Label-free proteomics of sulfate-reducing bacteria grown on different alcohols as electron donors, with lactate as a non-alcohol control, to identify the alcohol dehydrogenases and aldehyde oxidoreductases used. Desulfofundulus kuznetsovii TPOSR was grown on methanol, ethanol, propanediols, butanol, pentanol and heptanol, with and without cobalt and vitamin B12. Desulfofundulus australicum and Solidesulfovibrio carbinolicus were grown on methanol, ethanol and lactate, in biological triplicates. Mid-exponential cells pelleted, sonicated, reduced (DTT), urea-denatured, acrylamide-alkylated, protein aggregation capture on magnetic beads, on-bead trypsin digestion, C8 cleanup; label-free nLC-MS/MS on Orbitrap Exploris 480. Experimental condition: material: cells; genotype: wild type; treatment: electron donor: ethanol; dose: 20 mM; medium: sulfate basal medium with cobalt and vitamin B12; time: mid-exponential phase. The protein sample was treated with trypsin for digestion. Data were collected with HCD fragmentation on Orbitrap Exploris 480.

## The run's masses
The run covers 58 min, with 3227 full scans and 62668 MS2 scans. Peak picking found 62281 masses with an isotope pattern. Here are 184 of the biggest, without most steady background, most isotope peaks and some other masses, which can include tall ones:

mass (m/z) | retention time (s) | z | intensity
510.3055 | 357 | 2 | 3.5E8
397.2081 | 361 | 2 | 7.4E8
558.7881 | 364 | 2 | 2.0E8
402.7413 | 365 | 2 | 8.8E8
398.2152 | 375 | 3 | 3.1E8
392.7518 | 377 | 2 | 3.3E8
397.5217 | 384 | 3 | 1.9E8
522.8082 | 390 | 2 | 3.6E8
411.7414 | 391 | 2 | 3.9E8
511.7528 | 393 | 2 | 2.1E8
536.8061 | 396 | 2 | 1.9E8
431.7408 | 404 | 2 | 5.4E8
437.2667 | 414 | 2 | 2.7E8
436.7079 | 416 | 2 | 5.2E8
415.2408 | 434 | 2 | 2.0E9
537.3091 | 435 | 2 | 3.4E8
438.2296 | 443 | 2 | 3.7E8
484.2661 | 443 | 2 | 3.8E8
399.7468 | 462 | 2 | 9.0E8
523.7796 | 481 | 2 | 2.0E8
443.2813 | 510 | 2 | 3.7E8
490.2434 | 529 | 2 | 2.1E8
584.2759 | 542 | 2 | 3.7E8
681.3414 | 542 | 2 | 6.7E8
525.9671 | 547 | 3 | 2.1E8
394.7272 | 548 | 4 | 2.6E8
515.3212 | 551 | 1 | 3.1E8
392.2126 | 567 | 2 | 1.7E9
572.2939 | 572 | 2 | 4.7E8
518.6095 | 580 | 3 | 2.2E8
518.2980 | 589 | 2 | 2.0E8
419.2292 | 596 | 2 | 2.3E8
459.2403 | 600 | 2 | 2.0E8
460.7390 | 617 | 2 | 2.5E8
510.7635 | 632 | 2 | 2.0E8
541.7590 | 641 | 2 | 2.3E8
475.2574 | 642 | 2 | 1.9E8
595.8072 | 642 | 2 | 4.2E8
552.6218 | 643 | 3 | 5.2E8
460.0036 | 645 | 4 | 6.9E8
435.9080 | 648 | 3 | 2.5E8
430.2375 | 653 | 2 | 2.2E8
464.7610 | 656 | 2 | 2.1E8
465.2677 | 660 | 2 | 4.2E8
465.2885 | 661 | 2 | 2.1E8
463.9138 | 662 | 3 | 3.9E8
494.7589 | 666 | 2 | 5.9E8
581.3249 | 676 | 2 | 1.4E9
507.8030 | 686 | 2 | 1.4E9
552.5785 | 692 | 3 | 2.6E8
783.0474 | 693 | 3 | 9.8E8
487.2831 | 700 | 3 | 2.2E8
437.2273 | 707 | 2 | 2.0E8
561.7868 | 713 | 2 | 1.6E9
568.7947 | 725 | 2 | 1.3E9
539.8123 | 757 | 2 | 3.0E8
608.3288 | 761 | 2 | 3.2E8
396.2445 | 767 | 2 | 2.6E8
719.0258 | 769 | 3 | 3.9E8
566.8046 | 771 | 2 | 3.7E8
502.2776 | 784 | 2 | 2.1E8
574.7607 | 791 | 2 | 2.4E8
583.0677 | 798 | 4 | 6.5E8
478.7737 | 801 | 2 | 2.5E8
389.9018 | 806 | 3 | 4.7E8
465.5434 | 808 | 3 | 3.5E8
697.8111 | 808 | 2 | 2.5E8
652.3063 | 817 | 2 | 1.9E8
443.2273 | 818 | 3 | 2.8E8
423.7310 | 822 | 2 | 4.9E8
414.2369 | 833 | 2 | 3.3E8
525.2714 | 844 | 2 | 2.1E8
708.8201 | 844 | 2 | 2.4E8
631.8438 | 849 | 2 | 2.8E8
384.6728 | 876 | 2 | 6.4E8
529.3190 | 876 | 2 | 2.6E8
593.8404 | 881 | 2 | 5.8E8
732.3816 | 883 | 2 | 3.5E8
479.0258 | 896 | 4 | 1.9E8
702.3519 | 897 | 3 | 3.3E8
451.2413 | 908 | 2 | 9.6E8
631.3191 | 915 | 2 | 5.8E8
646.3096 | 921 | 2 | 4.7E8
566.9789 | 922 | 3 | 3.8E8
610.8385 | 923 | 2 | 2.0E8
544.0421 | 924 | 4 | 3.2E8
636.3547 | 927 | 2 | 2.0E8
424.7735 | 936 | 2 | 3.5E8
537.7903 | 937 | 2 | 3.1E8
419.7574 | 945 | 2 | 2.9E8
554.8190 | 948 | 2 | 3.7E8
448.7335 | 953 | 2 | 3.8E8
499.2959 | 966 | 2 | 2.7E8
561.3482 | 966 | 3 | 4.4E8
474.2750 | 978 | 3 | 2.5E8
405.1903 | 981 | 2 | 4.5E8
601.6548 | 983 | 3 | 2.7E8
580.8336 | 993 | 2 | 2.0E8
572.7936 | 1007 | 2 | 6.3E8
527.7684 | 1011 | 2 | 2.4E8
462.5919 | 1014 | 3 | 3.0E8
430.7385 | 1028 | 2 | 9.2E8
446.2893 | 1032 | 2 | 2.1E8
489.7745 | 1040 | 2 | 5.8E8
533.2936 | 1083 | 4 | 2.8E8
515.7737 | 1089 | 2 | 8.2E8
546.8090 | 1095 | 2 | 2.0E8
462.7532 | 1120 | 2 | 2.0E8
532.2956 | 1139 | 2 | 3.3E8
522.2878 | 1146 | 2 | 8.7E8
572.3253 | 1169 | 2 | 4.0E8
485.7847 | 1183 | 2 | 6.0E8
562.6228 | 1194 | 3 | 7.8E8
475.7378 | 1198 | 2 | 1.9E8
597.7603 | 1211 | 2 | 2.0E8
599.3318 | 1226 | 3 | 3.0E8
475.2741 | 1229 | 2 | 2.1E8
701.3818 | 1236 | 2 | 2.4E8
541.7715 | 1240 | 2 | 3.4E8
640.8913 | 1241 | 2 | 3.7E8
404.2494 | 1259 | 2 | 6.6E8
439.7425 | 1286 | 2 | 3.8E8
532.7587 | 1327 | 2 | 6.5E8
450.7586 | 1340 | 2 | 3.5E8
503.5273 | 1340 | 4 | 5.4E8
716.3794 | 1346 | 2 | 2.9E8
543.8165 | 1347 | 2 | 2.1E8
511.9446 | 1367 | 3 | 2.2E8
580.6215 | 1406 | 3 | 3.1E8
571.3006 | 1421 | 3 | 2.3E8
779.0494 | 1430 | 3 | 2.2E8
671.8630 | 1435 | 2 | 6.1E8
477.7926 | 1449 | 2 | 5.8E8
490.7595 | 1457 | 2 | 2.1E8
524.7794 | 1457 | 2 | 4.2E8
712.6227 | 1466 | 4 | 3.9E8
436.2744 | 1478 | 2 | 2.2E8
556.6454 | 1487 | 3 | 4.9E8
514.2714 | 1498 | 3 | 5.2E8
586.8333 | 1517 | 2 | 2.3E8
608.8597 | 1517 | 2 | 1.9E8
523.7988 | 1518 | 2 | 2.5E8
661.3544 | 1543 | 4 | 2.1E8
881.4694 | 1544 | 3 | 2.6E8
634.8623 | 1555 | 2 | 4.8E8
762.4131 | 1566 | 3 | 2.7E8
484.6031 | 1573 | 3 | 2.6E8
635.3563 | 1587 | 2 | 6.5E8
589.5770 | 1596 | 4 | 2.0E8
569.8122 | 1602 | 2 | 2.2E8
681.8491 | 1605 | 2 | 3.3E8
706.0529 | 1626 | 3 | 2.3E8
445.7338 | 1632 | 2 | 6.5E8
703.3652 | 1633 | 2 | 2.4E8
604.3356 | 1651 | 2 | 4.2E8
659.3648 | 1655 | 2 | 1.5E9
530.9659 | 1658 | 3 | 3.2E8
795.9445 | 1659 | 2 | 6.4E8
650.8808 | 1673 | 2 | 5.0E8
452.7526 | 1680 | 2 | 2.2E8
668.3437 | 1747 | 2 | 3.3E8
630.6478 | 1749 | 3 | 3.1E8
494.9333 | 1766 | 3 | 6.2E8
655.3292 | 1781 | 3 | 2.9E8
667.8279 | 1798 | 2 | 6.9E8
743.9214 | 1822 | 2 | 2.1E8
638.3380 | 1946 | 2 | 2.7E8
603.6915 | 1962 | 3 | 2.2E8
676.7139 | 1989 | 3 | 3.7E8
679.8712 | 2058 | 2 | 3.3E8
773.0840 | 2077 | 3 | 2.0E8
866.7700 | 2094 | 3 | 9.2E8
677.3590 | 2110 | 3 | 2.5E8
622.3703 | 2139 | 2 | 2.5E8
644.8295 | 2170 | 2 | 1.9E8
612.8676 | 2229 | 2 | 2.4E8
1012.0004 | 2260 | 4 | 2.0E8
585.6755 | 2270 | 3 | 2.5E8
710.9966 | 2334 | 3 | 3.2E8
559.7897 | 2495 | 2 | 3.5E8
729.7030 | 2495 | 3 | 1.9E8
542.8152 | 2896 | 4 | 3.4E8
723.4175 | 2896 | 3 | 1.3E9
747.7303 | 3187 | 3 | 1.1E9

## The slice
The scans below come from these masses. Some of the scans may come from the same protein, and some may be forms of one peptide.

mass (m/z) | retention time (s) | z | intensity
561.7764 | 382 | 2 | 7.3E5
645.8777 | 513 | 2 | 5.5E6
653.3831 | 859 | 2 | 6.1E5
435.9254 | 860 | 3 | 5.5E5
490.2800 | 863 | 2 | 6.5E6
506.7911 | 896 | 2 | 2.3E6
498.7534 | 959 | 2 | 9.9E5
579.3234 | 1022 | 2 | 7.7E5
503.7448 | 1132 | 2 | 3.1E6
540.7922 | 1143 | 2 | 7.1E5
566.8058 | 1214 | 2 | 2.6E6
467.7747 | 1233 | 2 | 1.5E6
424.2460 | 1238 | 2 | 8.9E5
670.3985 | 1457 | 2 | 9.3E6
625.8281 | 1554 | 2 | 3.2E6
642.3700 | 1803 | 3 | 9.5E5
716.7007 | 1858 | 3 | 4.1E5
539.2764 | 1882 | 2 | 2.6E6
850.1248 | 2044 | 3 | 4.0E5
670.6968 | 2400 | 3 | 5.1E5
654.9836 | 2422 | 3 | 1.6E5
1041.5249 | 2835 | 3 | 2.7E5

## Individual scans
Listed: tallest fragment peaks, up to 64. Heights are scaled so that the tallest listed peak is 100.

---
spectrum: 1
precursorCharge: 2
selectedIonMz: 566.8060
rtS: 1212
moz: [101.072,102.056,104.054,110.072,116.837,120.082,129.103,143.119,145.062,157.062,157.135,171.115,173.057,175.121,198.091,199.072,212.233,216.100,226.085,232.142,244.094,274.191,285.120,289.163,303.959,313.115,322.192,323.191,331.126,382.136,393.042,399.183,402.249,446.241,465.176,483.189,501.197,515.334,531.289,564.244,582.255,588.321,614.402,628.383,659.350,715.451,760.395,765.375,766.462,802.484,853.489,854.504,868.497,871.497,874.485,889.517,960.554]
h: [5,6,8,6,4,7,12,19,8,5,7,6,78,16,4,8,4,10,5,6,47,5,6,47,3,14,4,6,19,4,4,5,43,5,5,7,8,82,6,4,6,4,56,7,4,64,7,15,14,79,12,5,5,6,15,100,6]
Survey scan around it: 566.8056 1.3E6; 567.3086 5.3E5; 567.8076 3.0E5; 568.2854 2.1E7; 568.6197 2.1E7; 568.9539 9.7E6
Peak assignments: y1+ +R = 175.121, y2+ +G = 232.142, y3+ +G = 289.163, y4+ +L = 402.249, y5+ +L = 515.334, y6+ +V = 614.402, y7+ +T = 715.451, y8+ +S = 802.484, y9+ +S = 889.517, y10+ +A = 960.554, b2+ +DG = 173.057, b3+ +A = 244.094, b4+ +S = 331.126, y9-H2O+ = 871.497, b3-H2O+ = 226.085, b4-H2O+ = 313.115, b6-H2O+ = 501.197, a2+ = 145.062, a3+ = 216.100, LG-CO internal = 143.119, LG internal = 171.115
Peptide matches:
- DGASSTVLLGGR, probability 0.99
From: Uncharacterized protein (C3Y92_17960, A0A4P6HS64, Solidesulfovibrio carbinolicus)

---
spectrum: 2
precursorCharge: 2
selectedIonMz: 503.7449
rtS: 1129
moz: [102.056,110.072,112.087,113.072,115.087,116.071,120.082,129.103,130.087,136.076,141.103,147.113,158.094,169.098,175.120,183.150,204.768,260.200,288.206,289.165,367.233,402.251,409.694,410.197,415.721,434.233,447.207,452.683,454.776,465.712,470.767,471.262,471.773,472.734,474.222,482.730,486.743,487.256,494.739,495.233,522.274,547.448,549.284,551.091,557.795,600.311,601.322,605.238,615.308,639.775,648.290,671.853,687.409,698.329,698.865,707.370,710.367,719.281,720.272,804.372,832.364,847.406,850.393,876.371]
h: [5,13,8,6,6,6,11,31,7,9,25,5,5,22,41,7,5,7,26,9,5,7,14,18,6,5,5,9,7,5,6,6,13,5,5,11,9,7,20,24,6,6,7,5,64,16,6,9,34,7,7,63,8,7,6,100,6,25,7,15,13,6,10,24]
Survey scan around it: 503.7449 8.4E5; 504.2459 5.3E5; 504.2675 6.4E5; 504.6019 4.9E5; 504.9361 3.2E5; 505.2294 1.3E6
Peak assignments: no ion series assigned
Peptide matches: unknown

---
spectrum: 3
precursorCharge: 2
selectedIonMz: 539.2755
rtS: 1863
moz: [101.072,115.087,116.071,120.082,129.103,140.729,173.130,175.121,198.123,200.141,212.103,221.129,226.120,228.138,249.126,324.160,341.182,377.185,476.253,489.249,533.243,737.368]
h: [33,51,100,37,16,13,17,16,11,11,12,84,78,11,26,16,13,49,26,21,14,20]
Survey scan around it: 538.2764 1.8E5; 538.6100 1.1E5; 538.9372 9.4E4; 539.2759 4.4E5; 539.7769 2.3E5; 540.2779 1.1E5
Peak assignments: y1+ +P = 116.071, y3+ +PQ = 341.182, b2+ +TF = 249.126, b3+ +Q = 377.185, b4+ +V = 476.253, b6+ +FN = 737.368, y2-H2O+ = 226.120, y3-NH3+ = 324.160, a2+ = 221.129, NP internal = 212.103, QVFN internal = 489.249, immonium Q = 101.072, immonium F = 120.082
Peptide matches:
- TFQVFNPQP, probability 0.99
From: DUF3859 domain-containing protein (C3Y92_19570, A0A4P6HPT6, Solidesulfovibrio carbinolicus)

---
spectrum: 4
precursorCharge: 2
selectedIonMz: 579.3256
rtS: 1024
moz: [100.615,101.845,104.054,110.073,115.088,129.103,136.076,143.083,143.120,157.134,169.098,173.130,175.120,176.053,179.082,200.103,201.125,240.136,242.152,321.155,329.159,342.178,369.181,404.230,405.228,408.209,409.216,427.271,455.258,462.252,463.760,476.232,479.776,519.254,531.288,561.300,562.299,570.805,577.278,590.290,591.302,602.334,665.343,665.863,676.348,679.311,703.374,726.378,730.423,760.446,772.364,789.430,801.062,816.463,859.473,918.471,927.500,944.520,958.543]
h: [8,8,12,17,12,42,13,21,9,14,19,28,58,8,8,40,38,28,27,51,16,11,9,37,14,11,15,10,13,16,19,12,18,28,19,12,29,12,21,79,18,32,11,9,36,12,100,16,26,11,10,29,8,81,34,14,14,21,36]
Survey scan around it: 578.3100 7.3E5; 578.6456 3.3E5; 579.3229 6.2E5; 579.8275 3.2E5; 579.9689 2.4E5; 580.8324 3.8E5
Peak assignments: y1+ +R = 175.120, y4+ +GTA = 404.230, y5+ +D = 519.254, y6+ +A = 590.290, y7+ +L = 703.374, y8+ +L = 816.463, y9+ +Q = 944.520, b2+ +AA = 143.083, b4+ +AQ = 342.178, b5+ +L = 455.258, y9-NH3+ = 927.500, y9-H2O++ = 463.760, a2+ = 115.088, a5+ = 427.271, parent-NH3++ = 570.805
Peptide matches:
- AAAQLLADGTAR, probability 0.90
From: Aminoglycoside N(3)-acetyltransferase (C3Y92_20530, A0A4P6HTZ1, Solidesulfovibrio carbinolicus)

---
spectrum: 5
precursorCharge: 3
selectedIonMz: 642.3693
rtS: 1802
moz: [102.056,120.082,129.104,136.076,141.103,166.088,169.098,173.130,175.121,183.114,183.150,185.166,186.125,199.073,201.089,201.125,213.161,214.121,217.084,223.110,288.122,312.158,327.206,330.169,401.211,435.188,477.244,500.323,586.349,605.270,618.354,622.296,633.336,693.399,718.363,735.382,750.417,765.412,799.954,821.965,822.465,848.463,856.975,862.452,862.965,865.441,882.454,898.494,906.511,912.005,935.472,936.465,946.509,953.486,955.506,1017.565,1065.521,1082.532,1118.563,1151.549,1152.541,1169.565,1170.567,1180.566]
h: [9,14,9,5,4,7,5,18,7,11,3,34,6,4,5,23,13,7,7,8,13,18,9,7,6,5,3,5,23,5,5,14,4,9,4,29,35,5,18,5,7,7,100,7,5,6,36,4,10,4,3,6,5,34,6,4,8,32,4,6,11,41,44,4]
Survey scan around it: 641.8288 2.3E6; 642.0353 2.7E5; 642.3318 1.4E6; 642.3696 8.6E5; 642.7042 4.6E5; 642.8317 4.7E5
Peak assignments: y1+ +R = 175.121, y8++ = 500.323, y10++ +GD = 586.349, y12++ +VD = 693.399, y13++ +N = 750.417, y14++ +V = 799.954, y15++ +N = 856.975, y16++ +V = 906.511, b2+ +LV = 213.161, b3+ +N = 327.206, y15-NH3++ = 848.463, a2+ = 185.166, immonium E = 102.056
Peptide matches:
- LVNVNVDGDRLLLVTER, probability 0.99
From: Uncharacterized protein (C3Y92_17960, A0A4P6HS64, Solidesulfovibrio carbinolicus)
Another precursor seems to contribute: ISEAFLRENGF/2 at m/z 641.83, with y1+ = 166.088, b2+ = 201.125, y2+ = 223.110, b3+ = 330.169, y5+ = 622.296, y6+ = 735.382, y7+ = 882.454, b8+ = 946.509, y8+ = 953.486, y9+ = 1082.532, y10+ = 1169.565

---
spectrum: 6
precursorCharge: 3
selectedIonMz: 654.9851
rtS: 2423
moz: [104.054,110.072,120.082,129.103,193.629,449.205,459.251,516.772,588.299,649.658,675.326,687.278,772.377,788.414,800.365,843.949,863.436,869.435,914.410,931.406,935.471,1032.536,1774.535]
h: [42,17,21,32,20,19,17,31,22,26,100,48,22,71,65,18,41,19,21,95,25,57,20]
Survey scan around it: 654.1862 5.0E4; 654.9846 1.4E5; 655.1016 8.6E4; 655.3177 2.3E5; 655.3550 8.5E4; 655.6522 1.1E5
Peak assignments: y3+ +HFR = 459.251, y4+ +E = 588.299, y5+ +S = 675.326, y6+ +L = 788.414, y8+ +PF = 1032.536, y8++ = 516.772, b6+ = 687.278, b7+ +L = 800.365, b8+ +M = 931.406, immonium M = 104.054, immonium H = 110.072, immonium F = 120.082
Peptide matches:
- DSFAHELMPFLSEHFR, probability 0.90
From: AlgX/AlgJ SGNH hydrolase-like domain-containing protein (C3Y92_03035, A0A4P6HK88, Solidesulfovibrio carbinolicus)

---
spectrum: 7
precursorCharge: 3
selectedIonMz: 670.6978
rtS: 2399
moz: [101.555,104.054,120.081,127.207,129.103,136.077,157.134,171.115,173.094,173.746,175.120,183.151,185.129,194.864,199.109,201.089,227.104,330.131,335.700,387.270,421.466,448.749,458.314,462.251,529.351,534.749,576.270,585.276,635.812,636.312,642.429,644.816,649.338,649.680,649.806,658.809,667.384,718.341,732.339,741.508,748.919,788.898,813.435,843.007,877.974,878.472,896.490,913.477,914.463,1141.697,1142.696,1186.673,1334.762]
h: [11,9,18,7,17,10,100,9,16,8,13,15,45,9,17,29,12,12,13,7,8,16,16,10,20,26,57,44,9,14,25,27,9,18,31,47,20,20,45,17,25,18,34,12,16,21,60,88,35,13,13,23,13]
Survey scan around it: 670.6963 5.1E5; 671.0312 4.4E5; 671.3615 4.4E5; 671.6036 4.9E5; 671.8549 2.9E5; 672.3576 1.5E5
Peak assignments: y1+ +R = 175.120, y4+ +GLL = 458.314, y5+ +A = 529.351, y6+ +L = 642.429, y7+ +V = 741.508, y11+ = 1186.673, y12++ +F = 667.384, y13++ +Y = 748.919, y14++ +E = 813.435, y15++ +E = 877.974, y16++ +A = 913.477, b2+ +AI = 185.129, a2+ = 157.134, AEE internal = 330.131, immonium F = 120.081, immonium Y = 136.077, y15++ isotope = 878.472
Peptide matches:
- AIAEEYFDSDKVLAGLLR, probability 0.90
From: Glycosyltransferase family 1 protein (C3Y92_14260, A0A4P6HM83, Solidesulfovibrio carbinolicus)

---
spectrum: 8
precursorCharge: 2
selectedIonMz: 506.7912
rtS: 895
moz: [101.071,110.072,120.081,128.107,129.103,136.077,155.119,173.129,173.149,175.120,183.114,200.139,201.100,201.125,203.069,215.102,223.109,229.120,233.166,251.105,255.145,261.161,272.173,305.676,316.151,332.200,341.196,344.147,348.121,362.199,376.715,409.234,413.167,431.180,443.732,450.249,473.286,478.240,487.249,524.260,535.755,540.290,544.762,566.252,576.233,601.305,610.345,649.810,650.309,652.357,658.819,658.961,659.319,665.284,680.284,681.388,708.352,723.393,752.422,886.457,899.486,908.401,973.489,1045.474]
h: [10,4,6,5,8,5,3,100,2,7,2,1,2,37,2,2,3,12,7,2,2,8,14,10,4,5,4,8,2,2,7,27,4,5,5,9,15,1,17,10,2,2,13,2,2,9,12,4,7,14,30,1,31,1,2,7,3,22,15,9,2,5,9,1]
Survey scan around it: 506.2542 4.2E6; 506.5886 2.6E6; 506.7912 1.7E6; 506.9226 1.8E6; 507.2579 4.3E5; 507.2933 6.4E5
Peak assignments: y1+ +R = 175.120, y5+ = 473.286, y6+ +H = 610.345, y6++ = 305.676, y7+ +A = 681.388, y7++ = 341.196, y8+ +A = 752.422, y8++ = 376.715, y9+ +F = 899.486, y9++ = 450.249, b2+ +LF = 261.161, b3+ +A = 332.200, b5+ +AH = 540.290, a2+ = 233.166, immonium H = 110.072, immonium F = 120.081
Peptide matches:
- LFAAHGLAGR, probability 0.99
From: Glycosyltransferase family 1 protein (C3Y92_14260, A0A4P6HM83, Solidesulfovibrio carbinolicus)
Another precursor seems to contribute: TVDLDSYAKDHPR/3 at m/z 506.26, with b2+ = 201.125, y2+ = 272.173, b3+ = 316.151, y3+ = 409.234, y4+ = 524.260, y5+ = 652.357, y6+ = 723.393, y7+ = 886.457, y8+ = 973.489

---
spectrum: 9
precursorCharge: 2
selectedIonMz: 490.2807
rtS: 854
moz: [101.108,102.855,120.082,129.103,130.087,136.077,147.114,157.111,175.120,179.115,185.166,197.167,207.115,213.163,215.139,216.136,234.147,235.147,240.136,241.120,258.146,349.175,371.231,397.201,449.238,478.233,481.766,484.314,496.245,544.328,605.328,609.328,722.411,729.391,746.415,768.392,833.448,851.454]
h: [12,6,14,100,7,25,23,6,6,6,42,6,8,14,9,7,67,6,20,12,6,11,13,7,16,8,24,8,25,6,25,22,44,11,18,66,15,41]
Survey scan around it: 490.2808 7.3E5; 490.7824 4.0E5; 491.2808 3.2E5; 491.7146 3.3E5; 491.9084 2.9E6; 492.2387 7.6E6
Peak assignments: no ion series assigned
Peptide matches: none found

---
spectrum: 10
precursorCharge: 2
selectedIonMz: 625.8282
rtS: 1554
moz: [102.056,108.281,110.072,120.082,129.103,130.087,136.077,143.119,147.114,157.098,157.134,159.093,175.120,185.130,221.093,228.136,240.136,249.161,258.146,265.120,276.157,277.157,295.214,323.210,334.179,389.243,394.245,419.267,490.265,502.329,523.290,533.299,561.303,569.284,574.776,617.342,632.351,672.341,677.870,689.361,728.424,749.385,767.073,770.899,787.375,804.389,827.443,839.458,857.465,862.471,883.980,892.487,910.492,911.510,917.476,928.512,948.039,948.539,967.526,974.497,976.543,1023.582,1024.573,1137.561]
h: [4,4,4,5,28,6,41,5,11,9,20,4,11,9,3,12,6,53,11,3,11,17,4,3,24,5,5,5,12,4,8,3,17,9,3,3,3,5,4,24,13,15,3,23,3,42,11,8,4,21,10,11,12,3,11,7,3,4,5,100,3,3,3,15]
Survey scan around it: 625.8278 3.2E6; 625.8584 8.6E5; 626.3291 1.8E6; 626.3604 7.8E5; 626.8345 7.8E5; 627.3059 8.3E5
Peak assignments: y1+ +R = 175.120, y4+ +SLD = 490.265, y5+ +A = 561.303, y6+ +Q = 689.361, y7+ +D = 804.389, y8+ +L = 917.476, y9+ +G = 974.497, y10+ +Y = 1137.561, y10++ = 569.284, b2+ +LY = 277.157, b3+ +G = 334.179, b6-H2O+ = 672.341, a2+ = 249.161, YG internal = 221.093, immonium Y = 136.077
Peptide matches:
- LYGLDQASLDR, probability 0.99
From: Glycosyltransferase family 1 protein (C3Y92_14260, A0A4P6HM83, Solidesulfovibrio carbinolicus)

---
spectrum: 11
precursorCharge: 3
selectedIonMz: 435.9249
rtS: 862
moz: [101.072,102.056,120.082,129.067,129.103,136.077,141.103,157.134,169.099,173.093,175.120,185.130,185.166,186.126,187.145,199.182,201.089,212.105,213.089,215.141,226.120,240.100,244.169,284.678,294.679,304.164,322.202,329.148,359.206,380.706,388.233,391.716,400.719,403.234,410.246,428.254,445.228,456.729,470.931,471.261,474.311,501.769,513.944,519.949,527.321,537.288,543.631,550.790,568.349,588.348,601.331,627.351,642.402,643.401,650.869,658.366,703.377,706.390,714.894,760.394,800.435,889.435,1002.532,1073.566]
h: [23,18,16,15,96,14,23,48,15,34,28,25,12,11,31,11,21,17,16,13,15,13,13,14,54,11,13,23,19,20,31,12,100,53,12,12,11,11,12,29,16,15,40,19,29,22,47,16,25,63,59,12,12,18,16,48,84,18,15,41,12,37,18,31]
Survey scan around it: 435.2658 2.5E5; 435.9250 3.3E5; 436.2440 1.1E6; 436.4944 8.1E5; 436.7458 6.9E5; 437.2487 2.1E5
Peak assignments: y2+ +PK = 244.169, y5+ +PQV = 568.349, y5++ = 284.678, b4+ = 428.254, b5+ +V = 527.321, y1-H2O+ = 129.103, b3-H2O++ = 141.103, b4-H2O+ = 410.246, immonium Q = 101.072, immonium E = 102.056
Peptide matches:
- KAVEVPNPQVPK, probability 0.90
From: AlgX/AlgJ SGNH hydrolase-like domain-containing protein (C3Y92_03035, A0A4P6HK88, Solidesulfovibrio carbinolicus)
Another precursor seems to contribute: LAEQVKAIEGDGKVER/4 at m/z 436.24, with y1+ = 175.120, b2+ = 185.130, y2+ = 304.164, y3+ = 403.234, y5+ = 588.348, y6+ = 703.377, y9+ = 1002.532, y10+ = 1073.566

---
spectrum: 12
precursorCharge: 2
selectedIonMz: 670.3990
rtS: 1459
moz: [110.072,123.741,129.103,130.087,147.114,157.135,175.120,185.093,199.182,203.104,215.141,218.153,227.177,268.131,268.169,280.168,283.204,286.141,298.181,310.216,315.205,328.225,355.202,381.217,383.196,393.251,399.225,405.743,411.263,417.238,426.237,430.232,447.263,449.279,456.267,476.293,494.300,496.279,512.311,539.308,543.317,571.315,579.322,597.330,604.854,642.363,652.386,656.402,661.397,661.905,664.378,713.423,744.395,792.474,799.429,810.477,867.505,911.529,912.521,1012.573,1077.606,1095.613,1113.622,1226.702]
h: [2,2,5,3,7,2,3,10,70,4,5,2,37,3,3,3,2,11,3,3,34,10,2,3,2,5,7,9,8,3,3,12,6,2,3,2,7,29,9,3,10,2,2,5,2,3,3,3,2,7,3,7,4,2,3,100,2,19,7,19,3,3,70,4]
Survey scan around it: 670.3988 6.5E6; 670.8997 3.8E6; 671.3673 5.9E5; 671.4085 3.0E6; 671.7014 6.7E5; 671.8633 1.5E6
Peak assignments: y1+ +K = 147.114, y2+ +A = 218.153, y3+ +P = 315.205, y4+ +D = 430.232, y5+ +I = 543.317, y6+ +I = 656.402, y7+ +G = 713.423, y8+ +P = 810.477, y8++ = 405.743, y9+ +T = 911.529, y9++ = 456.267, y10+ +T = 1012.573, y11+ +T = 1113.622, y12+ +I = 1226.702, b2+ +II = 227.177, b3+ +T = 328.225, y1-H2O+ = 129.103, y1-NH3+ = 130.087, y3-NH3+ = 298.181, y9-H2O++ = 447.263, y11-H2O+ = 1095.613, y12-H2O++ = 604.854, b3-H2O+ = 310.216, b4-H2O+ = 411.263, b5-H2O+ = 512.311, a2+ = 199.182, parent-H2O++ = 661.397, TT-H2O internal = 185.093, TT internal = 203.104, IT internal = 215.141, PGI internal = 268.169, GIID internal = 399.225, ITTT internal = 417.238, PGIID internal = 496.279
Peptide matches:
- IITTTPGIIDPAK, probability 0.99
From: DUF3859 domain-containing protein (C3Y92_19570, A0A4P6HPT6, Solidesulfovibrio carbinolicus)

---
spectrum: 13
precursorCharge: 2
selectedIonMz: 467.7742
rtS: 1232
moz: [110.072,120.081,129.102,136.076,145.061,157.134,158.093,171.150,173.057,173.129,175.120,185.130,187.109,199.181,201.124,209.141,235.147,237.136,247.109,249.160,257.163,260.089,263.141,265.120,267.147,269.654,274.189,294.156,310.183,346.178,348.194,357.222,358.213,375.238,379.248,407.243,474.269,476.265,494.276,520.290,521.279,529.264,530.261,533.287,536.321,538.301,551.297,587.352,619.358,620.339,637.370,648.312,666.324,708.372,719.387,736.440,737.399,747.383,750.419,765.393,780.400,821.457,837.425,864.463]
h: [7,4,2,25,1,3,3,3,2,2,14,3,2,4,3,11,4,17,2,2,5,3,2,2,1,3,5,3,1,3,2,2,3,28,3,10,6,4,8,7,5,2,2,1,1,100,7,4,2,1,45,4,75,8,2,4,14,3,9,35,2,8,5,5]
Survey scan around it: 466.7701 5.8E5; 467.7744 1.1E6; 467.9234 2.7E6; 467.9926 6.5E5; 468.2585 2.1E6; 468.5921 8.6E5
Peak assignments: y1+ +R = 175.120, y4+ +VAE = 474.269, y5+ +L = 587.352, y6+ +Y = 750.419, y7+ +A = 821.457, b2+ +IA = 185.130, b3+ +Y = 348.194, y1-NH3+ = 158.093, a2+ = 157.134, immonium Y = 136.076
Peptide matches:
- IAYLVAER, probability 0.90
From: Cytidine deaminase (C3Y92_17595, A0A4P6HU03, Solidesulfovibrio carbinolicus)
Another precursor seems to contribute: HVGLSGDVVYTVR/3 at m/z 467.92, with b2+ = 237.136, y2+ = 274.189, b3+ = 294.156, y3+ = 375.238, b4+ = 407.243, b5+ = 494.276, y4+ = 538.301, b6+ = 551.297, y5+ = 637.370, b7+ = 666.324, y6+ = 736.440, b8+ = 765.393, b9+ = 864.463

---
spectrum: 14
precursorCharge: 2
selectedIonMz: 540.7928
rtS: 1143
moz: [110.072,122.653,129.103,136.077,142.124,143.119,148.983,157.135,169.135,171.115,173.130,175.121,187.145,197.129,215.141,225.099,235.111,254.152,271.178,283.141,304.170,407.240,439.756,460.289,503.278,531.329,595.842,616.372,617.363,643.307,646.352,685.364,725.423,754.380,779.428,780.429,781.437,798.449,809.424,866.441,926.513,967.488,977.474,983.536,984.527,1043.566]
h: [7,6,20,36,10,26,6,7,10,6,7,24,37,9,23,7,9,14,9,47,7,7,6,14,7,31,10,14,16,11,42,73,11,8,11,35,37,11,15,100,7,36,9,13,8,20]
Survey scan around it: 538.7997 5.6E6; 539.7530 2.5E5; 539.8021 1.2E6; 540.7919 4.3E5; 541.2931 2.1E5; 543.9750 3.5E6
Peak assignments: y1+ +R = 175.121, y4+ +ATL = 460.289, y5+ +A = 531.329, y6+ +D = 646.352, y7+ +Y = 809.424, y8+ +G = 866.441, y9+ +T = 967.488, b2+ +LT = 215.141, y2-NH3+ = 271.178, b2-H2O+ = 197.129, b3-H2O+ = 254.152, a2+ = 187.145, immonium Y = 136.077
Peptide matches:
- LTGYDAATLR, probability 0.99
From: histidine kinase (C3Y92_17275, A0A4P6HTU8, Solidesulfovibrio carbinolicus)

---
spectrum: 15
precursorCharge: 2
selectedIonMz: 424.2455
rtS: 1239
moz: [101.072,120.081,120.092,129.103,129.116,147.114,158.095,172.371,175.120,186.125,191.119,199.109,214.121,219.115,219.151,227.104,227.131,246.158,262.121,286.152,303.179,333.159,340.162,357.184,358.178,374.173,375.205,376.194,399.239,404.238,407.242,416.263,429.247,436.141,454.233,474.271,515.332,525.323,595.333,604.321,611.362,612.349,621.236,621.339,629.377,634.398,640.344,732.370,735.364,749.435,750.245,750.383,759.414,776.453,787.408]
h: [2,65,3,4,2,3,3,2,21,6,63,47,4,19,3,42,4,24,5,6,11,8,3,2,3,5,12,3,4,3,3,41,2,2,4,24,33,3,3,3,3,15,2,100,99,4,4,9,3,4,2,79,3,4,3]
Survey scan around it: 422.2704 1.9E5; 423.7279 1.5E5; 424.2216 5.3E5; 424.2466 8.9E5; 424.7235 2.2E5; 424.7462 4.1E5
Peak assignments: y1+ +R = 175.120, y2+ +Q = 303.179, y3+ +L = 416.263, y4+ +V = 515.332, y5+ +N = 629.377, y6+ +F = 776.453, b2+ +AF = 219.115, b3+ +N = 333.159, y1-NH3+ = 158.095, y2-NH3+ = 286.152, y3-NH3+ = 399.239, y5-NH3+ = 612.349, y6-NH3+ = 759.414, a2+ = 191.119, NV-CO internal = 186.125, NV internal = 214.121, FN internal = 262.121, FNVL internal = 474.271, immonium Q = 101.072, immonium F = 120.081, immonium R = 129.116
Peptide matches:
- AFNVLQR, probability 0.99
From: AlgX/AlgJ SGNH hydrolase-like domain-containing protein (C3Y92_03035, A0A4P6HK88, Solidesulfovibrio carbinolicus)

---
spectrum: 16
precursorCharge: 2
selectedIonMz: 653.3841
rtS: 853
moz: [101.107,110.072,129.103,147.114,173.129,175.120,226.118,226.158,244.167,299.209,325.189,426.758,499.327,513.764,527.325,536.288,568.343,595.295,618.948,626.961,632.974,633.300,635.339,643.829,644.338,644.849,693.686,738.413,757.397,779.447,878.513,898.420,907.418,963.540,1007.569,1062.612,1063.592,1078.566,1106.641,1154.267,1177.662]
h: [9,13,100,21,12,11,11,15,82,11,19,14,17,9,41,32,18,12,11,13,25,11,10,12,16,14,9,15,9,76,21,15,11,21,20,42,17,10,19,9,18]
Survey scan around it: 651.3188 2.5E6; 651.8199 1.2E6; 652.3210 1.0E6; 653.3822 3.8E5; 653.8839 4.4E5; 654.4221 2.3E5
Same neutral mass as scan 11, in a different charge state and at about the same time. The peaks in common include that scan's b5+, y2+ and y5+.
Peak assignments: y1+ +K = 147.114, y2+ +P = 244.167, y5+ +PQV = 568.343, y7+ +PN = 779.447, y8+ +V = 878.513, y9+ +E = 1007.569, y10+ +V = 1106.641, y11+ +A = 1177.662, b3+ +KAV = 299.209, b5+ +EV = 527.325, b7+ +PN = 738.413, b9+ +PQ = 963.540, b10+ +V = 1062.612, y1-H2O+ = 129.103, y2-H2O+ = 226.158, a1+ = 101.107, a5+ = 499.327, PQ internal = 226.118, PQV internal = 325.189, PNPQV internal = 536.288
Peptide matches:
- KAVEVPNPQVPK, probability 0.99
From: AlgX/AlgJ SGNH hydrolase-like domain-containing protein (C3Y92_03035, A0A4P6HK88, Solidesulfovibrio carbinolicus)

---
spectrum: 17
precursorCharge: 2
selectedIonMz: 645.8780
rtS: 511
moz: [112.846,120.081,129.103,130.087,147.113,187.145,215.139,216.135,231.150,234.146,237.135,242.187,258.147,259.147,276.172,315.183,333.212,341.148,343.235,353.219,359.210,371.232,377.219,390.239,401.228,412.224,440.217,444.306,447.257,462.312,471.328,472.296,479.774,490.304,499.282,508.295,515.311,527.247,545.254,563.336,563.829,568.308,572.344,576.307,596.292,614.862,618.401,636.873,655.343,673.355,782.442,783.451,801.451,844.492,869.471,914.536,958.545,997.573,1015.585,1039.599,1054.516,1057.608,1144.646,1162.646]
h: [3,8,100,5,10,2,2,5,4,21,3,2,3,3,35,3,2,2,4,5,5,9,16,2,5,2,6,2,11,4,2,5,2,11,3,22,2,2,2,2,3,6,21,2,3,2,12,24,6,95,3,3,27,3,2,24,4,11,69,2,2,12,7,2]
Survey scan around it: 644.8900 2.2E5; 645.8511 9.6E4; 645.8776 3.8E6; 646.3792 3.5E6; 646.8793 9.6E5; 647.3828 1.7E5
Peak assignments: y1+ +K = 147.113, y2+ +S = 234.146, y3+ +V = 333.212, y4+ +G = 390.239, y5+ +G = 447.257, y6+ +E = 576.307, y7+ +P = 673.355, y8+ +K = 801.451, y8++ = 401.228, y9+ +L = 914.536, y10+ +T = 1015.585, y10++ = 508.295, y11++ +K = 572.344, b2+ +FK = 276.172, b3+ +T = 377.219, b4+ +L = 490.304, b5+ +K = 618.401, b7+ +PE = 844.492, b9+ +GG = 958.545, b9++ = 479.774, b10+ +V = 1057.608, b11+ +S = 1144.646, y1-H2O+ = 129.103, y1-NH3+ = 130.087, y2-H2O+ = 216.135, y7-H2O+ = 655.343, y10-H2O+ = 997.573, y11-H2O++ = 563.336, y11-NH3++ = 563.829, b2-NH3+ = 259.147, b3-H2O+ = 359.210, b4-H2O+ = 472.296, b10-H2O+ = 1039.599, a4+ = 462.312, parent-H2O++ = 636.873, TL-CO internal = 187.145, TL internal = 215.139, LK internal = 242.187, PEGG internal = 341.148, KTL internal = 343.235, KPEG internal = 412.224, PEGGV internal = 440.217, KTLK internal = 471.328, PEGGVS internal = 527.247, immonium F = 120.081
Peptide matches:
- FKTLKPEGGVSK, probability 0.99
From: DUF3859 domain-containing protein (C3Y92_19570, A0A4P6HPT6, Solidesulfovibrio carbinolicus)

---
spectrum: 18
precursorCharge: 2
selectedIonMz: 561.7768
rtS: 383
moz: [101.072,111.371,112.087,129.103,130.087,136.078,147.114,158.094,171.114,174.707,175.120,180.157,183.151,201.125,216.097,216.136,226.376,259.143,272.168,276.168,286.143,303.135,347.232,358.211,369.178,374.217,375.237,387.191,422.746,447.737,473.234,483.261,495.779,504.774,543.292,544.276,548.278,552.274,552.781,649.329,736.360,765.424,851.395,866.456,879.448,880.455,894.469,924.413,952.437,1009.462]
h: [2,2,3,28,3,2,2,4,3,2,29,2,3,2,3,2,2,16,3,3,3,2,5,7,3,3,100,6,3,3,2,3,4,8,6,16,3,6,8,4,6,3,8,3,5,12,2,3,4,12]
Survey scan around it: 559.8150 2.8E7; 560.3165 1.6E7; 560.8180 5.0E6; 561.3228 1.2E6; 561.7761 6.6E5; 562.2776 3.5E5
Peak assignments: y1+ +R = 175.120, y2+ +T = 276.168, y5+ +GQS = 548.278, y6+ +T = 649.329, y7+ +S = 736.360, y8+ +D = 851.395, y9+ +T = 952.437, y10+ +G = 1009.462, b2+ +IG = 171.114, b4+ +TD = 387.191, y1-NH3+ = 158.094, y2-NH3+ = 259.143, b4-H2O+ = 369.178, immonium Q = 101.072, immonium R-NH3 = 112.087
Peptide matches:
- IGTDSTGQSTR, probability 0.99
From: Uncharacterized protein (C3Y92_04610, A0A4V0YQJ9, Solidesulfovibrio carbinolicus)

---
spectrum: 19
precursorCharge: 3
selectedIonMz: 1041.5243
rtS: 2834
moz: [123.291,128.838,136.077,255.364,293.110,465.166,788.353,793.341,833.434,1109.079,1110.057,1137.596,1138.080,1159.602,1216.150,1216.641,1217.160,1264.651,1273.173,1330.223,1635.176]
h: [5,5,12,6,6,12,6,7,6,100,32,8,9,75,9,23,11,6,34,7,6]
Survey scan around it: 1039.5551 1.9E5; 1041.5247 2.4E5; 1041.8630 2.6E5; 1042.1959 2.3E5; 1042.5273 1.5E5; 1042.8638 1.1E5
Peak assignments: y6+ = 833.434, y21++ = 1109.079, y22++ +T = 1159.602, y23++ +I = 1216.150, y24++ +N = 1273.173, b4+ = 465.166, y24-NH3++ = 1264.651, b7-NH3+ = 788.353, immonium Y = 136.077, y23++ isotope = 1216.641
Peptide matches:
- GDYEINITPGLTGGLASMLALSDRFPEER, probability 0.60
From: AlgX/AlgJ SGNH hydrolase-like domain-containing protein (C3Y92_03035, A0A4P6HK88, Solidesulfovibrio carbinolicus), if the peptide is right

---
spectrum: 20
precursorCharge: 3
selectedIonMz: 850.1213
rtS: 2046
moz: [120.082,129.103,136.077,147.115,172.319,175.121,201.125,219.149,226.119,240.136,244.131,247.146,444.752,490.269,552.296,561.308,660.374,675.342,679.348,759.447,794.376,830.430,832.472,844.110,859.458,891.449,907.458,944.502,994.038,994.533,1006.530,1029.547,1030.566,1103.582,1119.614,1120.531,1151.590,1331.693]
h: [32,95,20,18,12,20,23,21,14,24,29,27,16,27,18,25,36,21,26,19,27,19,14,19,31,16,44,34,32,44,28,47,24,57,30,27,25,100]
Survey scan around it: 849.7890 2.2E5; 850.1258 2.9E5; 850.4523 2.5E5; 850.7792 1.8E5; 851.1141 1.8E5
Peak assignments: y1+ +R = 175.121, y5+ = 679.348, y6+ +D = 794.376, y7+ +I = 907.458, y8+ +V = 1006.530, y9+ +L = 1119.614, y11+ +PD = 1331.693, y14++ +AEK = 830.430, y16++ +VE = 944.502, y17++ +V = 994.038, y18++ +A = 1029.547, b2+ +VF = 247.146, b4+ +DK = 490.269, b5+ +A = 561.308, b6+ +V = 660.374, b7+ +V = 759.447, b8++ +E = 444.752, a2+ = 219.149, parent-NH3+++ = 844.110, DK internal = 244.131, immonium F = 120.082, y17++ isotope = 994.533
Peptide matches:
- VFDKAVVEAEKPDLVIDEFVER isolated at M+1, probability 0.99
From: AlgX/AlgJ SGNH hydrolase-like domain-containing protein (C3Y92_03035, A0A4P6HK88, Solidesulfovibrio carbinolicus)

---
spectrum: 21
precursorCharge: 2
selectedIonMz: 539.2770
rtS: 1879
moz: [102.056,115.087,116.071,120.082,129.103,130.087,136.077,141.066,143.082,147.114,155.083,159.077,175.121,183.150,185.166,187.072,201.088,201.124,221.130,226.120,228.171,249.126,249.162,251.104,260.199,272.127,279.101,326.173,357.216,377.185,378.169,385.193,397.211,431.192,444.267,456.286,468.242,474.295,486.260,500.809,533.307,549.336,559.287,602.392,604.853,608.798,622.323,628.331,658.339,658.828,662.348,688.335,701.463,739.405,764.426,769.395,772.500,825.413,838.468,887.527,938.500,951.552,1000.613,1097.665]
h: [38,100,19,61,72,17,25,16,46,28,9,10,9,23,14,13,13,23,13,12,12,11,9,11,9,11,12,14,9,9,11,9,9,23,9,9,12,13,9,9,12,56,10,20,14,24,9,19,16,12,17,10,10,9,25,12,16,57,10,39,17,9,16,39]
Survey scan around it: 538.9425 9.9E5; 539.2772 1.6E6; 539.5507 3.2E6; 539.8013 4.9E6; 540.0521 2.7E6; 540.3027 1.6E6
Same precursor as scan 3 and at about the same time. Recurring here: that scan's b2+, b3+ and y1+.
Peak assignments: y1+ +P = 116.071, b2+ +TF = 249.126, b3+ +Q = 377.185, y2-H2O+ = 226.120, a2+ = 221.130, immonium F = 120.082
Peptide matches:
- TFQVFNPQP, probability 0.90
From: DUF3859 domain-containing protein (C3Y92_19570, A0A4P6HPT6, Solidesulfovibrio carbinolicus)
Another precursor seems to contribute: ADIVDYIYEKTER/3 at m/z 538.94, with y1+ = 175.121, b2+ = 187.072, y4+ = 533.307, y5+ = 662.348, y6+ = 825.413, y7+ = 938.500

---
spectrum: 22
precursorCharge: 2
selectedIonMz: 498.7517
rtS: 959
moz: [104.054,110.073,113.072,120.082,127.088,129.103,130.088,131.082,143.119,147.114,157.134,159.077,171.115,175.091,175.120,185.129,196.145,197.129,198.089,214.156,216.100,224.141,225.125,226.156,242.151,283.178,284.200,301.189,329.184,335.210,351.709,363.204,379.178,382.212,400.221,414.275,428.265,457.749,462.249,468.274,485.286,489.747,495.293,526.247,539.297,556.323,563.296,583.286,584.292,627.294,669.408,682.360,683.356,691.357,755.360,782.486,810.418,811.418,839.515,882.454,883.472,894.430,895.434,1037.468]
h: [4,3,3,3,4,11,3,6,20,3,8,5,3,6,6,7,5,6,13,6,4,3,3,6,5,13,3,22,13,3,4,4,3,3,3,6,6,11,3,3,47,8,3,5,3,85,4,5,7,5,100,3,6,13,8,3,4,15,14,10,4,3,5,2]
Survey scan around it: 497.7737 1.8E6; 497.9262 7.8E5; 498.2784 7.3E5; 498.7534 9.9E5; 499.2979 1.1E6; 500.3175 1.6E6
Peak assignments: y1+ +R = 175.120, y3+ +GM(+15.99) = 379.178, y4+ +F = 526.247, y5+ +T = 627.294, y7+ +GA = 755.360, b2+ +QL = 242.151, y4-CH4SO+ = 462.249, y5-CH4SO+ = 563.296, y7-CH4SO+ = 691.357, b2-H2O+ = 224.141, b2-NH3+ = 225.125, a2+ = 214.156, parent-H2O++ = 489.747, immonium M = 104.054, immonium F = 120.082
Peptide matches:
- QLGATFGM(+15.99)R, probability 0.90
From: DUF3859 domain-containing protein (C3Y92_19570, A0A4P6HPT6, Solidesulfovibrio carbinolicus)
Another precursor seems to contribute: GTGIIAGGPVR/2 at m/z 499.30, with b2+ = 159.077, b3+ = 216.100, b4+ = 329.184, y4+ = 428.265, y5+ = 485.286, y6+ = 556.323, y7+ = 669.408, y9+ = 839.515

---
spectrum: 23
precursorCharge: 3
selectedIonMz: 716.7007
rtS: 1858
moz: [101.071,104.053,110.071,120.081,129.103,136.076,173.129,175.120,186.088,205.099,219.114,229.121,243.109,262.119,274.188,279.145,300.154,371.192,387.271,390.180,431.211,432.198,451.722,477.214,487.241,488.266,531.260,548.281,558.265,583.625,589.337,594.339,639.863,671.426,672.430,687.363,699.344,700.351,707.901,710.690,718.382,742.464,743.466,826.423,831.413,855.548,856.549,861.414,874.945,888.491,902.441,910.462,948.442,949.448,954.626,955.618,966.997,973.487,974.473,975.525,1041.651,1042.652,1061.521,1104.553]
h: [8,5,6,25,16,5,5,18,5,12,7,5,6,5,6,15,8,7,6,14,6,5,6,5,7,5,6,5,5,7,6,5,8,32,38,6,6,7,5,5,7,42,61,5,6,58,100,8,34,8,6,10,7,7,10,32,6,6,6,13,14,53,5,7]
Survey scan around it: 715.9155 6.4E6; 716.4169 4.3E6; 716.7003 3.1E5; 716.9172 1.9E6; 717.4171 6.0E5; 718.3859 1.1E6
Peak assignments: y1+ +R = 175.120, y5+ = 589.337, y6+ +E = 718.382, y8+ +GL = 888.491, y9+ +S = 975.525, y9++ = 488.266, y10+ +E = 1104.553, y18++ = 974.473, b6+ = 700.351, b7+ +M = 831.413, b8+ +A = 902.441, b8++ = 451.722, b9+ +A = 973.487, b9++ = 487.241, a2+ = 173.129, parent-H2O+++ = 710.690, immonium M = 104.053
Peptide matches:
- SLRDEVMAAAESGLEKNTAR, probability 0.90
From: Uncharacterized protein (C3Y92_04610, A0A4V0YQJ9, Solidesulfovibrio carbinolicus)

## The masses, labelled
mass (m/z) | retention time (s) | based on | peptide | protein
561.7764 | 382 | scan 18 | IGTDSTGQSTR | Uncharacterized protein (A0A4V0YQJ9)
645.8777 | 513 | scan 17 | FKTLKPEGGVSK | DUF3859 domain-containing protein (A0A4P6HPT6)
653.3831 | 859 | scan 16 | KAVEVPNPQVPK | AlgX/AlgJ SGNH hydrolase-like domain-containing protein (A0A4P6HK88)
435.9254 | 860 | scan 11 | KAVEVPNPQVPK | AlgX/AlgJ SGNH hydrolase-like domain-containing protein (A0A4P6HK88)
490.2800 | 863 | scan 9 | unknown | -
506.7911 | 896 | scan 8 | LFAAHGLAGR | Glycosyltransferase family 1 protein (A0A4P6HM83)
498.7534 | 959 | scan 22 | QLGATFGM(+15.99)R | DUF3859 domain-containing protein (A0A4P6HPT6)
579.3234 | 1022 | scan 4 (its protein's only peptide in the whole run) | AAAQLLADGTAR | Aminoglycoside N(3)-acetyltransferase (A0A4P6HTZ1) (rests on one peptide)
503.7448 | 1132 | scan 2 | unknown | -
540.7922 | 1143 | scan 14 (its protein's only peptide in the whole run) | LTGYDAATLR | histidine kinase (A0A4P6HTU8) (rests on one peptide)
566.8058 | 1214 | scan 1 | DGASSTVLLGGR | Uncharacterized protein (A0A4P6HS64)
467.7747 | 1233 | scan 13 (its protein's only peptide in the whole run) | IAYLVAER | Cytidine deaminase (A0A4P6HU03) (rests on one peptide)
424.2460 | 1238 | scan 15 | AFNVLQR | AlgX/AlgJ SGNH hydrolase-like domain-containing protein (A0A4P6HK88)
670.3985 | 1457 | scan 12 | IITTTPGIIDPAK | DUF3859 domain-containing protein (A0A4P6HPT6)
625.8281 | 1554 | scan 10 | LYGLDQASLDR | Glycosyltransferase family 1 protein (A0A4P6HM83)
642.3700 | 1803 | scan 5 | LVNVNVDGDRLLLVTER | Uncharacterized protein (A0A4P6HS64)
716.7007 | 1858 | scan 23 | SLRDEVMAAAESGLEKNTAR | Uncharacterized protein (A0A4V0YQJ9)
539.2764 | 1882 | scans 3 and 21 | TFQVFNPQP | DUF3859 domain-containing protein (A0A4P6HPT6)
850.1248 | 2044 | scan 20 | VFDKAVVEAEKPDLVIDEFVER isolated at M+1 | AlgX/AlgJ SGNH hydrolase-like domain-containing protein (A0A4P6HK88)
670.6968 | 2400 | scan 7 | AIAEEYFDSDKVLAGLLR | Glycosyltransferase family 1 protein (A0A4P6HM83)
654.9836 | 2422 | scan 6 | DSFAHELMPFLSEHFR | AlgX/AlgJ SGNH hydrolase-like domain-containing protein (A0A4P6HK88)
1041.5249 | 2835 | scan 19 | GDYEINITPGLTGGLASMLALSDRFPEER (uncertain) | AlgX/AlgJ SGNH hydrolase-like domain-containing protein (A0A4P6HK88), if the peptide is right

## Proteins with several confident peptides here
- Scans 1 and 5: 2 peptides of Uncharacterized protein (C3Y92_17960, A0A4P6HS64, Solidesulfovibrio carbinolicus). These scans cover residues 43-54 and 120-136 of its 158 residues.
- Scans 3, 12, 17, 21 and 22: 4 peptides of DUF3859 domain-containing protein (C3Y92_19570, A0A4P6HPT6, Solidesulfovibrio carbinolicus). These scans cover residues 62-82, 85-97 and 148-156 of its 156 residues.
- Scans 6, 11, 15, 16 and 20: 4 peptides of AlgX/AlgJ SGNH hydrolase-like domain-containing protein (C3Y92_03035, A0A4P6HK88, Solidesulfovibrio carbinolicus). These scans cover residues 62-68, 291-302, 326-341 and 358-379 of its 394 residues. Scan 19 may belong here too.
- Scans 7, 8 and 10: 3 peptides of Glycosyltransferase family 1 protein (C3Y92_14260, A0A4P6HM83, Solidesulfovibrio carbinolicus). These scans cover residues 73-82, 93-103 and 366-383 of its 388 residues.
- Scans 18 and 23: 2 peptides of Uncharacterized protein (C3Y92_04610, A0A4V0YQJ9, Solidesulfovibrio carbinolicus). These scans cover residues 109-128 and 542-552 of its 1048 residues.